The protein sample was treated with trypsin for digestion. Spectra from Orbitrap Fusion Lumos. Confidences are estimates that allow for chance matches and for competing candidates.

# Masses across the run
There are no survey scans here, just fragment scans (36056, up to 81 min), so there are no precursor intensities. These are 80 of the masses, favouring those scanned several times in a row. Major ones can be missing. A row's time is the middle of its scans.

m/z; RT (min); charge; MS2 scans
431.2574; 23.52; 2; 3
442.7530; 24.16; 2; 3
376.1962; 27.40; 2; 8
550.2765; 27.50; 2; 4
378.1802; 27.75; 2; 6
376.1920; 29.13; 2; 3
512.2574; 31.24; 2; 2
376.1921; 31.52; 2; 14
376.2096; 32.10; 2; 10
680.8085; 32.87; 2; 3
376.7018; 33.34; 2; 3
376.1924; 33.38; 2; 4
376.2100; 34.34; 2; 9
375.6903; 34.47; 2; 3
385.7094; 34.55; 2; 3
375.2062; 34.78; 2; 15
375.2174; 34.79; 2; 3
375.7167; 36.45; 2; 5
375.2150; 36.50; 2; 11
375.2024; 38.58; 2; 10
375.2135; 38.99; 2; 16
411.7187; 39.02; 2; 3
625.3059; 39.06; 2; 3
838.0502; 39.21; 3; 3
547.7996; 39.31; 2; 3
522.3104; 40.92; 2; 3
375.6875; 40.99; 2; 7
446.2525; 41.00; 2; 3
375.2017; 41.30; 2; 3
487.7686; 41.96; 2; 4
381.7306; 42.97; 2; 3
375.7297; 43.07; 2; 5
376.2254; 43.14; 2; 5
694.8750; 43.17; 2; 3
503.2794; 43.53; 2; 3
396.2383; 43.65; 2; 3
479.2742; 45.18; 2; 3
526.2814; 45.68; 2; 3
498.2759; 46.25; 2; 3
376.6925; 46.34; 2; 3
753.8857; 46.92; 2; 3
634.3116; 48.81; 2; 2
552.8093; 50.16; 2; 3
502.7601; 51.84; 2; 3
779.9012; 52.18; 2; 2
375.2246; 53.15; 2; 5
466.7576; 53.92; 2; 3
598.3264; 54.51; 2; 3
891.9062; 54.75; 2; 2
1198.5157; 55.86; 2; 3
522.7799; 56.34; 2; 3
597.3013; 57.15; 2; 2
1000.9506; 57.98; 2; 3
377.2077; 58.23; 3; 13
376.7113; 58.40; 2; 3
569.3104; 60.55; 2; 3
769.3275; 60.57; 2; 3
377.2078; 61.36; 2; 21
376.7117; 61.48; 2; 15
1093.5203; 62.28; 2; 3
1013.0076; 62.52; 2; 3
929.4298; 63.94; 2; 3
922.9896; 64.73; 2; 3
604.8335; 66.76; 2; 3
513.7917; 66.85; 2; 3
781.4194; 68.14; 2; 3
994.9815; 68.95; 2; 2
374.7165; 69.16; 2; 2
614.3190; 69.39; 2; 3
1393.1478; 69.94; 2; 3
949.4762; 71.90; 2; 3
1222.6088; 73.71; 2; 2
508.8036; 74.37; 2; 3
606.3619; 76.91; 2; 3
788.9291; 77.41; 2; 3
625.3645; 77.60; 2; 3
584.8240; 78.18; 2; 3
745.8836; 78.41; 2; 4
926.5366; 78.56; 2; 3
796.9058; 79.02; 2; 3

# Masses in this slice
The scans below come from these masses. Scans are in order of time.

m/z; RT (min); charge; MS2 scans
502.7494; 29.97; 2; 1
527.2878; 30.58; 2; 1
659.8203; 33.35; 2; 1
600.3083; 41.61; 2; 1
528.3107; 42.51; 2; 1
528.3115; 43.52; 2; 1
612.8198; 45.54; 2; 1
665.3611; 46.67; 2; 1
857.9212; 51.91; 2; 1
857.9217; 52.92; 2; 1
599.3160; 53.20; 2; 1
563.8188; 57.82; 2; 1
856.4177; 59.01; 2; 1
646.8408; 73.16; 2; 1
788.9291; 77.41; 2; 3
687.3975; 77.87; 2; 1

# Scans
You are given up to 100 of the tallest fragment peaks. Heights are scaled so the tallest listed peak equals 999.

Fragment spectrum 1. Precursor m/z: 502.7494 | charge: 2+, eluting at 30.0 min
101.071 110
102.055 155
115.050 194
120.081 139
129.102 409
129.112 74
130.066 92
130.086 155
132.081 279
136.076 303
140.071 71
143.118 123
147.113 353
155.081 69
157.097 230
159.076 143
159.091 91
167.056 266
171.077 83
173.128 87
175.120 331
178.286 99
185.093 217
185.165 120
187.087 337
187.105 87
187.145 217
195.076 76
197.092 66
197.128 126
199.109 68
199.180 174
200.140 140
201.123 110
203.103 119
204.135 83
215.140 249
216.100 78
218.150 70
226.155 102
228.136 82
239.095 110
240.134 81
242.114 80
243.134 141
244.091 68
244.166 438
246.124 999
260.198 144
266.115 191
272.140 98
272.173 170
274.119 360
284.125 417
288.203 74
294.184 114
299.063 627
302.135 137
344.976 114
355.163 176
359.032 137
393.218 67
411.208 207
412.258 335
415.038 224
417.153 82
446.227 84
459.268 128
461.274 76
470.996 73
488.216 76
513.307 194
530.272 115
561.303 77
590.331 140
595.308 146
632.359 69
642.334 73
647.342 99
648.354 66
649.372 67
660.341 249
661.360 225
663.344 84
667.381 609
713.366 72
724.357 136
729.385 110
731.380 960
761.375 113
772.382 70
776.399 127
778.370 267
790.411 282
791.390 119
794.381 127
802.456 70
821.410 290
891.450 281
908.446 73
Explained peaks: y1 +K (147.113) | y2 +P (244.166) | y4 +PA (412.258) | y5 +T (513.307) | y6 +M(ox) (660.341) | y7 +A (731.380) | b2 +SW (274.119) | y1-H2O (129.102) | y1-NH3 (130.086) | y2-H2O (226.155) | y6-H2O (642.334) | y7-CH4SO (667.381) | y7-H2O (713.366) | b8-CH4SO (794.381) | a2 (246.124) | imm W (159.091)
Proposed peptide: SWAM(ox)TPAPK
Estimated confidence: 0.99

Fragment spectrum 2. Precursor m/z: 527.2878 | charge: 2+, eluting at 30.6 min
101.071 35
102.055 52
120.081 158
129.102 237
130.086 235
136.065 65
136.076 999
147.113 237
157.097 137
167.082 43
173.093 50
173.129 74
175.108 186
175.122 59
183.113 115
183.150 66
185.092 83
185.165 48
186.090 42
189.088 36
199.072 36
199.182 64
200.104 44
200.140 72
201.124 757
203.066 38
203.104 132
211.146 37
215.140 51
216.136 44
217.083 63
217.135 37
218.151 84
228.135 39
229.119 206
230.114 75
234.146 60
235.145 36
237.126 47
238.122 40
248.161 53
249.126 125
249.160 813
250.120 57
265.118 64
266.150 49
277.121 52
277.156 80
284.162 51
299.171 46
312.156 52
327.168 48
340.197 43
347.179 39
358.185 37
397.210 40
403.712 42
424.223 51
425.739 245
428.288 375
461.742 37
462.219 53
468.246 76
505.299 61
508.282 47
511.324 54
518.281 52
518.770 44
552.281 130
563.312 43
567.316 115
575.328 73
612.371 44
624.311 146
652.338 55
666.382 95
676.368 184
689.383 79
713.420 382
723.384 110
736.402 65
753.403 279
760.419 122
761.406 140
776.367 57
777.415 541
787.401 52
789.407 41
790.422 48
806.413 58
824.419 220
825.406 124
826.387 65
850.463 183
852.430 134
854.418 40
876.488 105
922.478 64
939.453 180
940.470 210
Explained peaks: y1 +K (147.113) | y2 +A (218.151) | y4 +PI (428.288) | y5 +M(ox) (575.328) | y6 +T (676.368) | y7 +T (777.415) | y8 +Y (940.470) | b2 +LY (277.156) | y1-H2O (129.102) | y1-NH3 (130.086) | y2-H2O (200.140) | y2-NH3 (201.124) | y5-CH4SO (511.324) | y6-CH4SO (612.371) | y7-CH4SO (713.420) | y8-CH4SO (876.488) | y8-H2O (922.478) | y8-H2O^2 (461.742) | a2 (249.160) | precursor-H2O^2 (518.281) | precursor-NH3^2 (518.770) | int TT-CO (175.108) | int PI-CO (183.150) | int TT-H2O (185.092) | int TT (203.104) | int PI (211.146) | int YT-CO (237.126) | int YT (265.118) | imm Y (136.076)
Proposed peptide: LYTTM(ox)PIAK
Estimated confidence: 0.99

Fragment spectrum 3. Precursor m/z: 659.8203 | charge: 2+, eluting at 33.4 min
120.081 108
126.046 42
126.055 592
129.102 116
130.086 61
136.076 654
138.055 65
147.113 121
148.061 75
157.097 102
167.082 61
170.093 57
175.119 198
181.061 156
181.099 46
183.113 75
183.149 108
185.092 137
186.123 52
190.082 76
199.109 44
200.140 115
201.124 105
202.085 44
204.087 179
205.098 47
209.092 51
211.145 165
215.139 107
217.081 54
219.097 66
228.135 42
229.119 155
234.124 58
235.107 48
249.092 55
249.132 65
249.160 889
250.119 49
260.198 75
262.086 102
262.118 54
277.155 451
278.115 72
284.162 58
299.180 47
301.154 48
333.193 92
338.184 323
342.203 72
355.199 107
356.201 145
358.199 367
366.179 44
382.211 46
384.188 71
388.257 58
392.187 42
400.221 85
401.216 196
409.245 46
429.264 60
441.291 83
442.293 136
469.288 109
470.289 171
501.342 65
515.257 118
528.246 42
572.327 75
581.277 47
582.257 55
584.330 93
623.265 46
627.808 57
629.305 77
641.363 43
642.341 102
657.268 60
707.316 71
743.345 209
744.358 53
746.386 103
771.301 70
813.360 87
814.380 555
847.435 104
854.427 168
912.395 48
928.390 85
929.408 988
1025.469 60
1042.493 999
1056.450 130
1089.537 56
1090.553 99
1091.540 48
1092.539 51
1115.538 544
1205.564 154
Explained peaks: y1 +R (175.119) | y3 +PE (401.216) | y4 +N (515.257) | y5 +N (629.305) | y6 +N (743.345) | y7 +A (814.380) | y8 +D (929.408) | y9 +I (1042.493) | y10 +Y (1205.564) | b2 +IY (277.155) | y3-NH3 (384.188) | y9-NH3 (1025.469) | a2 (249.160) | int ID-CO (201.124) | int ID (229.119) | imm Y (136.076)
Proposed peptide: IYIDANNNPER
Estimated confidence: 0.90

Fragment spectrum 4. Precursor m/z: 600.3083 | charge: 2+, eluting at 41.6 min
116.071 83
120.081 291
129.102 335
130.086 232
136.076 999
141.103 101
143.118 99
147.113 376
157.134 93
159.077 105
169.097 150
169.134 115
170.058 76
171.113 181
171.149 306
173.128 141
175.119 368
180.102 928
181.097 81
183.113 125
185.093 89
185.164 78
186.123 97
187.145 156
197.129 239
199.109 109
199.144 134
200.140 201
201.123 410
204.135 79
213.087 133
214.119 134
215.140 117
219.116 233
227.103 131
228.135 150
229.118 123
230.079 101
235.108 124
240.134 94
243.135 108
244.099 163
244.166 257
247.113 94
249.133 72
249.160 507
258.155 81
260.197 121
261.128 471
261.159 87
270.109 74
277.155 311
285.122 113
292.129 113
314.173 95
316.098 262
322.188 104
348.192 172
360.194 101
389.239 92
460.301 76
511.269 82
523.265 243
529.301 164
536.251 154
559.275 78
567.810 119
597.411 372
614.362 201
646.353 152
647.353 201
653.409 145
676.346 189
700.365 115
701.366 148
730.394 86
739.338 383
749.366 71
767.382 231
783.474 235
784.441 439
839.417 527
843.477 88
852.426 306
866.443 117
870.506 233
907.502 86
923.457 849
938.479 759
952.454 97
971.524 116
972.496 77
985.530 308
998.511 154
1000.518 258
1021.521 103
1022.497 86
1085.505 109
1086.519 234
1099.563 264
Explained peaks: y1 +K (147.113) | y3 +LE (389.239) | y6 +GTE (676.346) | y7 +Y (839.417) | y8 +V (938.479) | y9 +M(ox) (1085.505) | b2 +IM(ox) (261.128) | b3 +V (360.194) | b4 +Y (523.265) | b8 (923.457) | y1-H2O (129.102) | y1-NH3 (130.086) | y9-CH4SO (1021.521) | b2-CH4SO (197.129) | imm Y (136.076)
Proposed peptide: IM(ox)VYGTELEK via the M+1 peak
Estimated confidence: 0.99

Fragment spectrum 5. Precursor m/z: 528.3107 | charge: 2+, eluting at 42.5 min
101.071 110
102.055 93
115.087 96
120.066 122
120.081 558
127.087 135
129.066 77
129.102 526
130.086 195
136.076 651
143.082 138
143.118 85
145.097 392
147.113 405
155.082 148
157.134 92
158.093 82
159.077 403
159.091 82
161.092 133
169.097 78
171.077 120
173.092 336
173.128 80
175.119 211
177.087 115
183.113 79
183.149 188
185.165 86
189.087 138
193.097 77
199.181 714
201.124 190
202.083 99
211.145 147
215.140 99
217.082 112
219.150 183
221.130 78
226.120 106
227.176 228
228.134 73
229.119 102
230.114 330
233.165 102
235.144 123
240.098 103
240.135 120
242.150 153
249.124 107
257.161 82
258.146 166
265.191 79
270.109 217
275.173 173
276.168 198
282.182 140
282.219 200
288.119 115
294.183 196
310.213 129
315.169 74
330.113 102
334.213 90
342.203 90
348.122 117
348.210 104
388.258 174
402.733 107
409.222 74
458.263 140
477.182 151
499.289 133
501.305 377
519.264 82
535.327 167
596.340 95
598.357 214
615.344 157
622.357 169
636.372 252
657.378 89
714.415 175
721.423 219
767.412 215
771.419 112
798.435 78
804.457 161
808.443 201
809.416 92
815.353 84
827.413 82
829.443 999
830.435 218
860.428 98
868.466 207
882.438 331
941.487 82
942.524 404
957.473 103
Explained peaks: y1 +K (147.113) | y5 (501.305) | y6 +N (615.344) | y7 +V (714.415) | y8 +D (829.443) | y9 +L (942.524) | b2 +IL (227.176) | b3 +D (342.203) | y1-H2O (129.102) | y1-NH3 (130.086) | y5-H2O^2 (242.150) | a2 (199.181) | int SGI-H2O (240.135) | int SGI (258.146)
Proposed peptide: ILDVNPSGIK
Estimated confidence: 0.99

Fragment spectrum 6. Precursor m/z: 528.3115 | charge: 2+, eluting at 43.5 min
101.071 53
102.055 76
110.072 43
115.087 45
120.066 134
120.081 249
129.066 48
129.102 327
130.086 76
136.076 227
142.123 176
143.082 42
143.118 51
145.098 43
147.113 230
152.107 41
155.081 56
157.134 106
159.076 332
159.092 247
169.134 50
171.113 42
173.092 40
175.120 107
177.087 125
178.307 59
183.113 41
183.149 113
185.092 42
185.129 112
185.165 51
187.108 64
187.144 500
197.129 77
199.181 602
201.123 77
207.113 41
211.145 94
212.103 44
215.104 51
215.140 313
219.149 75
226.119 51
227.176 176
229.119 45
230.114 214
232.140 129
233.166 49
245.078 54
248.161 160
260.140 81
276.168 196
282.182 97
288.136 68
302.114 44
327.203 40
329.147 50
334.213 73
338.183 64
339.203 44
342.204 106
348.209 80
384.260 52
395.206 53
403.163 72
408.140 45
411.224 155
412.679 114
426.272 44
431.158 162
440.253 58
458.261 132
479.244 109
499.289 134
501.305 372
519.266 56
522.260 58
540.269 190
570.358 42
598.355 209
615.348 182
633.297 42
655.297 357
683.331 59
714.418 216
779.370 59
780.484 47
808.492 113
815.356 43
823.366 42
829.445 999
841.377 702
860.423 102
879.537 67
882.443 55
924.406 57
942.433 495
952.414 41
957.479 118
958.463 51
The same precursor as scan 5. The peaks in common include scan 5's b2, b3, y1, y5, y6, y7 and y8.
Explained peaks: y1 +K (147.113) | y5 (501.305) | y6 +N (615.348) | y7 +V (714.418) | y8 +D (829.445) | b2 +IL (227.176) | b3 +D (342.204) | y1-H2O (129.102) | y1-NH3 (130.086) | a2 (199.181) | int DVN (329.147)
Proposed peptide: ILDVNPSGIK
Estimated confidence: 0.98

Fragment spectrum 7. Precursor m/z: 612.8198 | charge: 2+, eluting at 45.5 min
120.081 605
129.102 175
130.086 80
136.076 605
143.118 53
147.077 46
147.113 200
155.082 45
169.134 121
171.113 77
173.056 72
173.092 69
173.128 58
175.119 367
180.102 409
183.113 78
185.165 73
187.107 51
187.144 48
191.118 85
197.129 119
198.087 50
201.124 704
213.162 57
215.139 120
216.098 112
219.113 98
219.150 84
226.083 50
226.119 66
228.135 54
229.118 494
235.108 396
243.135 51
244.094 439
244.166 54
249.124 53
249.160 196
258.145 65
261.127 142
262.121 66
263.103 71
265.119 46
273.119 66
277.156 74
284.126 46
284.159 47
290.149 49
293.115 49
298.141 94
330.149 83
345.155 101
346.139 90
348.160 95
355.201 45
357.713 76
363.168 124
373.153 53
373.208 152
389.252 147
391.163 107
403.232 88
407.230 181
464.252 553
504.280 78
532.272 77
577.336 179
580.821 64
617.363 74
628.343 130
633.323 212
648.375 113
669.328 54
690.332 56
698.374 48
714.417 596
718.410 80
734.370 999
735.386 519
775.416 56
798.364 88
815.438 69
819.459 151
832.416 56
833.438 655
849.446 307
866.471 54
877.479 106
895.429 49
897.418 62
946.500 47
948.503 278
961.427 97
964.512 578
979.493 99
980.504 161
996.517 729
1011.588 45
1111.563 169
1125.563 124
Explained peaks: y1 +K (147.113) | y3 +PY (407.230) | y4 +G (464.252) | y5 +I (577.336) | y6 +A (648.375) | y8 +NS (849.446) | y9 +F (996.517) | y10 +E (1125.563) | b2 +VE (229.118) | y1-H2O (129.102) | y1-NH3 (130.086) | y8-NH3 (832.416) | y9-NH3 (979.493) | a2 (201.124) | int NSA (273.119) | int EFN-H2O (373.153) | int EFN (391.163) | imm F (120.081) | imm Y (136.076)
Proposed peptide: VEFNSAIGPYK
Estimated confidence: 0.99

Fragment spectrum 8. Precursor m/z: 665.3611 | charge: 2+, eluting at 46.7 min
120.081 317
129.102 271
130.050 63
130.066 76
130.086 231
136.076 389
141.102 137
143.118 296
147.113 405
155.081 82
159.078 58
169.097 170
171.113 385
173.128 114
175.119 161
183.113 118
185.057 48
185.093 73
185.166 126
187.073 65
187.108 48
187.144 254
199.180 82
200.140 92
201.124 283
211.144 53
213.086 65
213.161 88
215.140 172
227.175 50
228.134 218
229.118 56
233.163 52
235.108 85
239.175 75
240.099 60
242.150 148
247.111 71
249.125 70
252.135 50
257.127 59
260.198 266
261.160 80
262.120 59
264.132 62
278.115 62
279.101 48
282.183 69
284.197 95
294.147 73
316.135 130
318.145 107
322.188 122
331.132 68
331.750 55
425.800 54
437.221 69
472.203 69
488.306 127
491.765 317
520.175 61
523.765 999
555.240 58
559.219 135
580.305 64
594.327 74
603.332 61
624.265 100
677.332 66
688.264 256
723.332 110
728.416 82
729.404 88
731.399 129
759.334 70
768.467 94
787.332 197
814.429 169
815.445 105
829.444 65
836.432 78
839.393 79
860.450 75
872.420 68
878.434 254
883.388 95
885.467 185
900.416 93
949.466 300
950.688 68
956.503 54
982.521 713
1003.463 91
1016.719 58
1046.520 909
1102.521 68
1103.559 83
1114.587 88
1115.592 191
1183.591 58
Explained peaks: y1 +K (147.113) | y2 +L (260.198) | y4 +EV (488.306) | y5 +D (603.332) | y6 +Q (731.399) | y8 +SM (949.466) | y9 +P (1046.520) | y9^2 (523.765) | y10^2 +I (580.305) | b2 +GL (171.113) | b3 +I (284.197) | y1-H2O (129.102) | y1-NH3 (130.086) | a2 (143.118) | int PSM (316.135) | int QDEV (472.203) | int PSMQD (559.219) | int PSMQDE (688.264)
Proposed peptide: GLIPSMQDEVLK
Estimated confidence: 0.50
Alternatives: GLIPAM(ox)QDEVLK, 0.40

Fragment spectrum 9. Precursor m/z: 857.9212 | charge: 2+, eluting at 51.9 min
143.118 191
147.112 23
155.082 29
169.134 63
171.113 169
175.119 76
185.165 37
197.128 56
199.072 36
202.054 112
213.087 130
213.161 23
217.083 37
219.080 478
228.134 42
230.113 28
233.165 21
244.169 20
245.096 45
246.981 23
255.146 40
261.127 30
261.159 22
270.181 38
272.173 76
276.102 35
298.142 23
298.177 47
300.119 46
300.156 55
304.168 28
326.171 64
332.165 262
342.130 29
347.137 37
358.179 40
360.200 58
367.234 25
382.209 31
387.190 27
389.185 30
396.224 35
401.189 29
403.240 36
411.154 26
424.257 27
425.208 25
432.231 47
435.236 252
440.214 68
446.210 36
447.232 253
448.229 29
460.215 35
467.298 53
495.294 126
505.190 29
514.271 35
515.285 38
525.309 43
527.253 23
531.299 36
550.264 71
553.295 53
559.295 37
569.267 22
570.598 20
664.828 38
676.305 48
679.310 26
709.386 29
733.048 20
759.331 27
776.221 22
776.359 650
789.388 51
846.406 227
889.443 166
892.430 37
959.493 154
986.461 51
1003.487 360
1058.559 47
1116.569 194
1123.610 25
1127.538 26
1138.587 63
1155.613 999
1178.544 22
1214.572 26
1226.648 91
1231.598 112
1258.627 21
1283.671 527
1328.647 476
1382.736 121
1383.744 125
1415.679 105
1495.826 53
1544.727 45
Explained peaks: y1 +R (175.119) | y2 +P (272.173) | y3 +Y (435.236) | y4 +D (550.264) | y5 +E (679.310) | y6 +P (776.359) | y7 +L (889.443) | y8 +N (1003.487) | y9 +I (1116.569) | y10 +D (1231.598) | y11 +P (1328.647) | y11^2 (664.828) | y12 +S (1415.679) | y13 +E (1544.727) | b2 +GL (171.113) | b3 +E (300.156) | b4 +S (387.190) | y2-NH3 (255.146) | y6-NH3 (759.331) | y8-NH3 (986.461) | y10-NH3 (1214.572) | a2 (143.118) | int SPD (300.119) | int PDI (326.171) | int PED (342.130) | int PDIN (440.214) | int PDINL (553.295)
Proposed peptide: GLESPDINLPEDYPR
Estimated confidence: 0.99

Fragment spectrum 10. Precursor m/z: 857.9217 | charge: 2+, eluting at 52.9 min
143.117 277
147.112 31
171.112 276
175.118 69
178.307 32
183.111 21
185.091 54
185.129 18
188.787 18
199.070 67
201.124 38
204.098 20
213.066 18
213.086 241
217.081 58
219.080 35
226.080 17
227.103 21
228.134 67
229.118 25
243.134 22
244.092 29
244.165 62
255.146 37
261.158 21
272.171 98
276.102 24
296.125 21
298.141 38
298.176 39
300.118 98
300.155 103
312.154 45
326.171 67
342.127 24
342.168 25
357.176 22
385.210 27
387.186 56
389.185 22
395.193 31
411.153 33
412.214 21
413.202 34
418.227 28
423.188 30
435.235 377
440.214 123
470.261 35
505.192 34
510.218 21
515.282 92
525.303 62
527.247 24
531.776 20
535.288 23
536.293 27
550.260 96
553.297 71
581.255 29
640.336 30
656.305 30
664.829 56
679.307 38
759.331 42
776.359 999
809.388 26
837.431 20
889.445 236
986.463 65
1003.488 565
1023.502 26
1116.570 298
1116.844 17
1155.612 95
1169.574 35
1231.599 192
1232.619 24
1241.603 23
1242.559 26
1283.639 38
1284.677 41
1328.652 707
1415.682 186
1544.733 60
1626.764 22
The same precursor as scan 9. Shared peaks include that scan's y7, y8, y9, y10, y11, y11^2, y12 and y13.
Explained peaks: y1 +R (175.118) | y2 +P (272.171) | y3 +Y (435.235) | y4 +D (550.260) | y5 +E (679.307) | y6 +P (776.359) | y7 +L (889.445) | y8 +N (1003.488) | y9 +I (1116.570) | y10 +D (1231.599) | y11 +P (1328.652) | y11^2 (664.829) | y12 +S (1415.682) | y13 +E (1544.733) | b2 +GL (171.112) | b3 +E (300.155) | b4 +S (387.186) | y2-NH3 (255.146) | y6-NH3 (759.331) | y8-NH3 (986.463) | y11-NH3^2 (656.305) | b6-H2O (581.255) | a2 (143.117) | int SP (185.091) | int ES-H2O (199.070) | int DI-CO (201.124) | int PD (213.086) | int ES (217.081) | int PE (227.103) | int IN (228.134) | int DI (229.118) | int LE (243.134) | int SPD (300.118) | int PDI (326.171) | int SPDI (413.202) | int PDIN (440.214) | int PEDY (505.192) | int PDINL (553.297)
Proposed peptide: GLESPDINLPEDYPR
Estimated confidence: 0.99

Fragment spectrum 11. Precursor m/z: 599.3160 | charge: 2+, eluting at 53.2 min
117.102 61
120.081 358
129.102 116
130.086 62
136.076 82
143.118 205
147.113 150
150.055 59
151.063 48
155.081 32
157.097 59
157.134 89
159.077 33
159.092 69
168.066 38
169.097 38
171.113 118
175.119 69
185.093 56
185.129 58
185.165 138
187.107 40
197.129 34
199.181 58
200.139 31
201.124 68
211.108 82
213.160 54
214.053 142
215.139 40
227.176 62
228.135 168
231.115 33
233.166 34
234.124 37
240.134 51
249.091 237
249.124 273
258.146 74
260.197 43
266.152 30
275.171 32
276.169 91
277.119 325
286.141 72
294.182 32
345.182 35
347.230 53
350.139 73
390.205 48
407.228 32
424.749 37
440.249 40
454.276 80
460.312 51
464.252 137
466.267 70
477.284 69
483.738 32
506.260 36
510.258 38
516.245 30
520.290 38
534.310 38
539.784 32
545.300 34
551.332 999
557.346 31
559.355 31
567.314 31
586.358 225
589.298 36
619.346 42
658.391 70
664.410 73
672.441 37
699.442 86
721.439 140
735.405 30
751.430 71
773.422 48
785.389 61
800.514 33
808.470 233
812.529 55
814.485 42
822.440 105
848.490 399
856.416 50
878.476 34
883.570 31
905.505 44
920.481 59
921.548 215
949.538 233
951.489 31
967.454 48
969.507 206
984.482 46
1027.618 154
Explained peaks: y1 +K (147.113) | y2 +L (260.197) | y3 +S (347.230) | y4 +L (460.312) | y6 +GF (664.410) | y7 +S (751.430) | y8 +P (848.490) | y8^2 (424.749) | y9 +T (949.538) | b2 +TM(ox) (249.091) | b3 +T (350.139) | y1-H2O (129.102) | y1-NH3 (130.086) | y9-H2O^2 (466.267) | y10-H2O^2 (539.784) | b2-CH4SO (185.093) | b3-CH4SO (286.141) | precursor-CH4SO^2 (567.314) | int PSGFLS (589.298) | imm F (120.081)
Proposed peptide: TM(ox)TPSGFLSLK
Estimated confidence: 0.98

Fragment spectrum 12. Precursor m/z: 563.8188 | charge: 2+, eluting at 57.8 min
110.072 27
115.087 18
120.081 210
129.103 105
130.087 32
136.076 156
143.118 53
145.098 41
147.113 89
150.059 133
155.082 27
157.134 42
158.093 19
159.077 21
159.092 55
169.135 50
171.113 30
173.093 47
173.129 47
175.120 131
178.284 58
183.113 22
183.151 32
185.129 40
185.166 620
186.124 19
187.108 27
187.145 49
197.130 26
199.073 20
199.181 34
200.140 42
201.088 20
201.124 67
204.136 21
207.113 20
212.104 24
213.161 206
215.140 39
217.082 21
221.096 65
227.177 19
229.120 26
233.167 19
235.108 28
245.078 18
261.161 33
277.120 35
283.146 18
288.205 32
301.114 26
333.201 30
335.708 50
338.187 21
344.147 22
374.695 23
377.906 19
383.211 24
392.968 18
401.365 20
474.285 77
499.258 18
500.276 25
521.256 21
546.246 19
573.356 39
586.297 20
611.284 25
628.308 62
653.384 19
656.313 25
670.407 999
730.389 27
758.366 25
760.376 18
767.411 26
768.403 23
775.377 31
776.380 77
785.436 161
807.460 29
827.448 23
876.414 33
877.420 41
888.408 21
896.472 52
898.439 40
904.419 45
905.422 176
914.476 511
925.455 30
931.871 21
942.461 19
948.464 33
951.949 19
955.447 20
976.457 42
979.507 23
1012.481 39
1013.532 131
Explained peaks: y1 +R (175.120) | y2 +I (288.205) | y3 +W (474.285) | y4 +V (573.356) | y5 +P (670.407) | y5^2 (335.708) | y6 +D (785.436) | y7 +E (914.476) | b2 +LV (213.161) | y1-NH3 (158.093) | y5-NH3 (653.384) | y6-NH3 (768.403) | y7-H2O (896.472) | a2 (185.166) | int PV-CO (169.135) | int PV (197.130) | int VE-CO (201.124) | int ED-CO (217.082) | int VE (229.120) | int ED (245.078) | int VED (344.147) | int PVW (383.211) | imm W (159.092)
Proposed peptide: LVEDPVWIR
Estimated confidence: 0.99

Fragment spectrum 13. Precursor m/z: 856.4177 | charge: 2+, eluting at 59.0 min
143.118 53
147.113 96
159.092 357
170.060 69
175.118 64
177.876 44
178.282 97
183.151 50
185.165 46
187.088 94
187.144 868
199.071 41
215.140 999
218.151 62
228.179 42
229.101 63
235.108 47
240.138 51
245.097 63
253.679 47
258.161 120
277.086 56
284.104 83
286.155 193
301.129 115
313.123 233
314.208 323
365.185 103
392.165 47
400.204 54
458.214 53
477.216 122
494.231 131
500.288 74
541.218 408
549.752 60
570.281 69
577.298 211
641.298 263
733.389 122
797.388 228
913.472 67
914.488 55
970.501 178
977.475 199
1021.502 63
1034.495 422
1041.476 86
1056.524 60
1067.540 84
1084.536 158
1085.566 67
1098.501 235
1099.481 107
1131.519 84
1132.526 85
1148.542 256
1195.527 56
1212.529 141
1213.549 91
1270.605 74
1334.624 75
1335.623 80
Explained peaks: y1 +K (147.113) | y2 +A (218.151) | y3 +M(ox) (365.185) | y4 +E (494.231) | y5 +F (641.298) | y7 +GV (797.388) | y9 +PM(ox) (1041.476) | y10 +G (1098.501) | y10^2 (549.752) | b2 +TI (215.140) | b3 +V (314.208) | b4 +W (500.288) | y5-CH4SO (577.298) | y7-CH4SO (733.389) | y9-CH4SO (977.475) | y10-CH4SO (1034.495) | y11-CH4SO (1148.542) | y12-CH4SO (1334.624) | a2 (187.144) | int PM(ox) (245.097) | int VW-CO (258.161) | int EM(ox) (277.086) | int VW (286.155) | int WN (301.129) | imm W (159.092) | y12-CH4SO+i (1335.623)
Proposed peptide: TIVWNGPM(ox)GVFEM(ox)AK
Estimated confidence: 0.99

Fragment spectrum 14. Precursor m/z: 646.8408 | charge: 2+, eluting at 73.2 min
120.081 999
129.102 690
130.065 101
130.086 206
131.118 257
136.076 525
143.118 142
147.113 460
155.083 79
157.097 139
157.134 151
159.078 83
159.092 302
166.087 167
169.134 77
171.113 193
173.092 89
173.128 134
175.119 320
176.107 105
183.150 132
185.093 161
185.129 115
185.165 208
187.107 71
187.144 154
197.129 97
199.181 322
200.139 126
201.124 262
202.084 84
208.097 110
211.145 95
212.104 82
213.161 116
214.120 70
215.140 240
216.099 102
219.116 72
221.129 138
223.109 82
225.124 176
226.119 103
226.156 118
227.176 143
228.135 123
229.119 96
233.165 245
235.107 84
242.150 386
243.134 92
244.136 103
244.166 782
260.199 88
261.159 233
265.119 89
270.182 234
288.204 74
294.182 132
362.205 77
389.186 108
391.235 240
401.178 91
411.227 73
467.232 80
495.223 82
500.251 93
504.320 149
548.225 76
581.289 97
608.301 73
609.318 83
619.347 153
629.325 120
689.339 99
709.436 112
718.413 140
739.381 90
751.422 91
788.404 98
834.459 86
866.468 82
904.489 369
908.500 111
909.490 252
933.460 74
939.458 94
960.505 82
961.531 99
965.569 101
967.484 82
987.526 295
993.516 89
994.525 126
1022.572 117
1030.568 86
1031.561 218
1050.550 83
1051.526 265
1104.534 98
Explained peaks: y1 +K (147.113) | y2 +P (244.166) | y3 +F (391.235) | y4 +I (504.320) | y5 +D (619.347) | y6 +V (718.413) | y7 +W (904.489) | y8 +M(ox) (1051.526) | b2 +LQ (242.150) | b3 +M(ox) (389.186) | y1-H2O (129.102) | y1-NH3 (130.086) | y2-H2O (226.156) | y8-CH4SO (987.526) | y9-H2O^2 (581.289) | b2-NH3 (225.124) | imm F (120.081) | imm W (159.092)
Proposed peptide: LQM(ox)WVDIFPK
Estimated confidence: 0.95

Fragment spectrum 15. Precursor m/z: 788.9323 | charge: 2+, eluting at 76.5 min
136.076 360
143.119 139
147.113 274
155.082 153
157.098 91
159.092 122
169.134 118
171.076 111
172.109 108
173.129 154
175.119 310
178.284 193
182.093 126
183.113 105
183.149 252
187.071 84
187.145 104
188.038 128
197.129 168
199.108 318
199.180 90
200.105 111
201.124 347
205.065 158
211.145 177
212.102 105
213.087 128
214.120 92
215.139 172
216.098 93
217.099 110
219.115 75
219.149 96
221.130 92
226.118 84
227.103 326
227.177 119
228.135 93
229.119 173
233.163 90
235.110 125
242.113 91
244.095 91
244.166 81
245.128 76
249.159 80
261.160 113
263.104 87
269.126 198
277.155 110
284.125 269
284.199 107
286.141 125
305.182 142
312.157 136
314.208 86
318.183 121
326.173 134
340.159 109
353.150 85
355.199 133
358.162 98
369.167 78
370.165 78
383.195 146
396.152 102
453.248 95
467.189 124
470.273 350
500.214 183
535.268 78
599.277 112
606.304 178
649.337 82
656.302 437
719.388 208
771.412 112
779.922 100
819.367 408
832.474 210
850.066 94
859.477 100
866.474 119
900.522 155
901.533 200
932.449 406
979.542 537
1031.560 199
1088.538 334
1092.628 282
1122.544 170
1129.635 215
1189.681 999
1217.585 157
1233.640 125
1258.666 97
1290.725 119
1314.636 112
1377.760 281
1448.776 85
Explained peaks: y1 +R (175.119) | y5 (535.268) | y6 +A (606.304) | y7 +L (719.388) | y8 +L (832.474) | y9 +F (979.542) | y10 +I (1092.628) | y11 +P (1189.681) | y12 +T (1290.725) | y13 +S (1377.760) | b2 +QA (200.105) | b2-H2O (182.093) | b3-H2O (269.126) | a2 (172.109) | precursor-H2O^2 (779.922) | int STP (286.141)
Proposed peptide: QASTPIFLLATAGMR
Estimated confidence: 0.98

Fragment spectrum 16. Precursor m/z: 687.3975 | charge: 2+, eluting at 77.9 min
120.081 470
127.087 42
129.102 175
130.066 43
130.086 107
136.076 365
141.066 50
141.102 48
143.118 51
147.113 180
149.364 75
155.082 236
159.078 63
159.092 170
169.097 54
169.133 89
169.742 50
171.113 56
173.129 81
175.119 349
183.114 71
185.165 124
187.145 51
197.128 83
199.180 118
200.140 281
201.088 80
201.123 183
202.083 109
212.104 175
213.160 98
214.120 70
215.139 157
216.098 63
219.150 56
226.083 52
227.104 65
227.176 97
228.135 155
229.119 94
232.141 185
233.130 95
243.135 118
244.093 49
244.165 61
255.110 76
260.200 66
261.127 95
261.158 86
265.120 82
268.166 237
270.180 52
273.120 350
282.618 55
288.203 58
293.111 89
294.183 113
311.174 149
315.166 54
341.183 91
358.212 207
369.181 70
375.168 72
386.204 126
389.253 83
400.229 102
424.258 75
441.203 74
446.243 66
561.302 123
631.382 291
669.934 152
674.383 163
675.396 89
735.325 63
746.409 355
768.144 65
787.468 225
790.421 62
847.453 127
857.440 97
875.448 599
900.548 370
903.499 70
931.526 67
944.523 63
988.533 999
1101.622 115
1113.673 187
Explained peaks: y1 +R (175.119) | y2 +G (232.141) | y5 +LTD (561.302) | y6 +I (674.383) | y7 +I (787.468) | y8 +L (900.548) | y10 +NV (1113.673) | b2 +YP (261.127) | b3 +N (375.168) | a2 (233.130) | imm Y (136.076)
Proposed peptide: YPNVLIILTDGR
Estimated confidence: 0.99
Apparently also in the isolation window: ASNILEDLETLR (2+), giving b2 (159.078) | b3 (273.120) | y2 (288.203) | b4 (386.204) | y3 (389.253) | y5 (631.382) | y6 (746.409) | y7 (875.448) | y8 (988.533) | y9 (1101.622)

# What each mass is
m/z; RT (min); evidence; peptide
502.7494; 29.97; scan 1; SWAM(ox)TPAPK
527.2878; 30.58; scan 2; LYTTM(ox)PIAK
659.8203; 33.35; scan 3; IYIDANNNPER
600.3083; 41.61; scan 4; IM(ox)VYGTELEK via the M+1 peak
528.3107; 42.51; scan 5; ILDVNPSGIK
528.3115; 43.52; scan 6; ILDVNPSGIK
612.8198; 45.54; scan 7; VEFNSAIGPYK
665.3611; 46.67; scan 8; GLIPSMQDEVLK (uncertain)
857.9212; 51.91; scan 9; GLESPDINLPEDYPR
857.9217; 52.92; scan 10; GLESPDINLPEDYPR
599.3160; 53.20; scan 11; TM(ox)TPSGFLSLK
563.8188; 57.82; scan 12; LVEDPVWIR
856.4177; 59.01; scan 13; TIVWNGPM(ox)GVFEM(ox)AK
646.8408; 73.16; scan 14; LQM(ox)WVDIFPK
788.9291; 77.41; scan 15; QASTPIFLLATAGMR
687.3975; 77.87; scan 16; YPNVLIILTDGR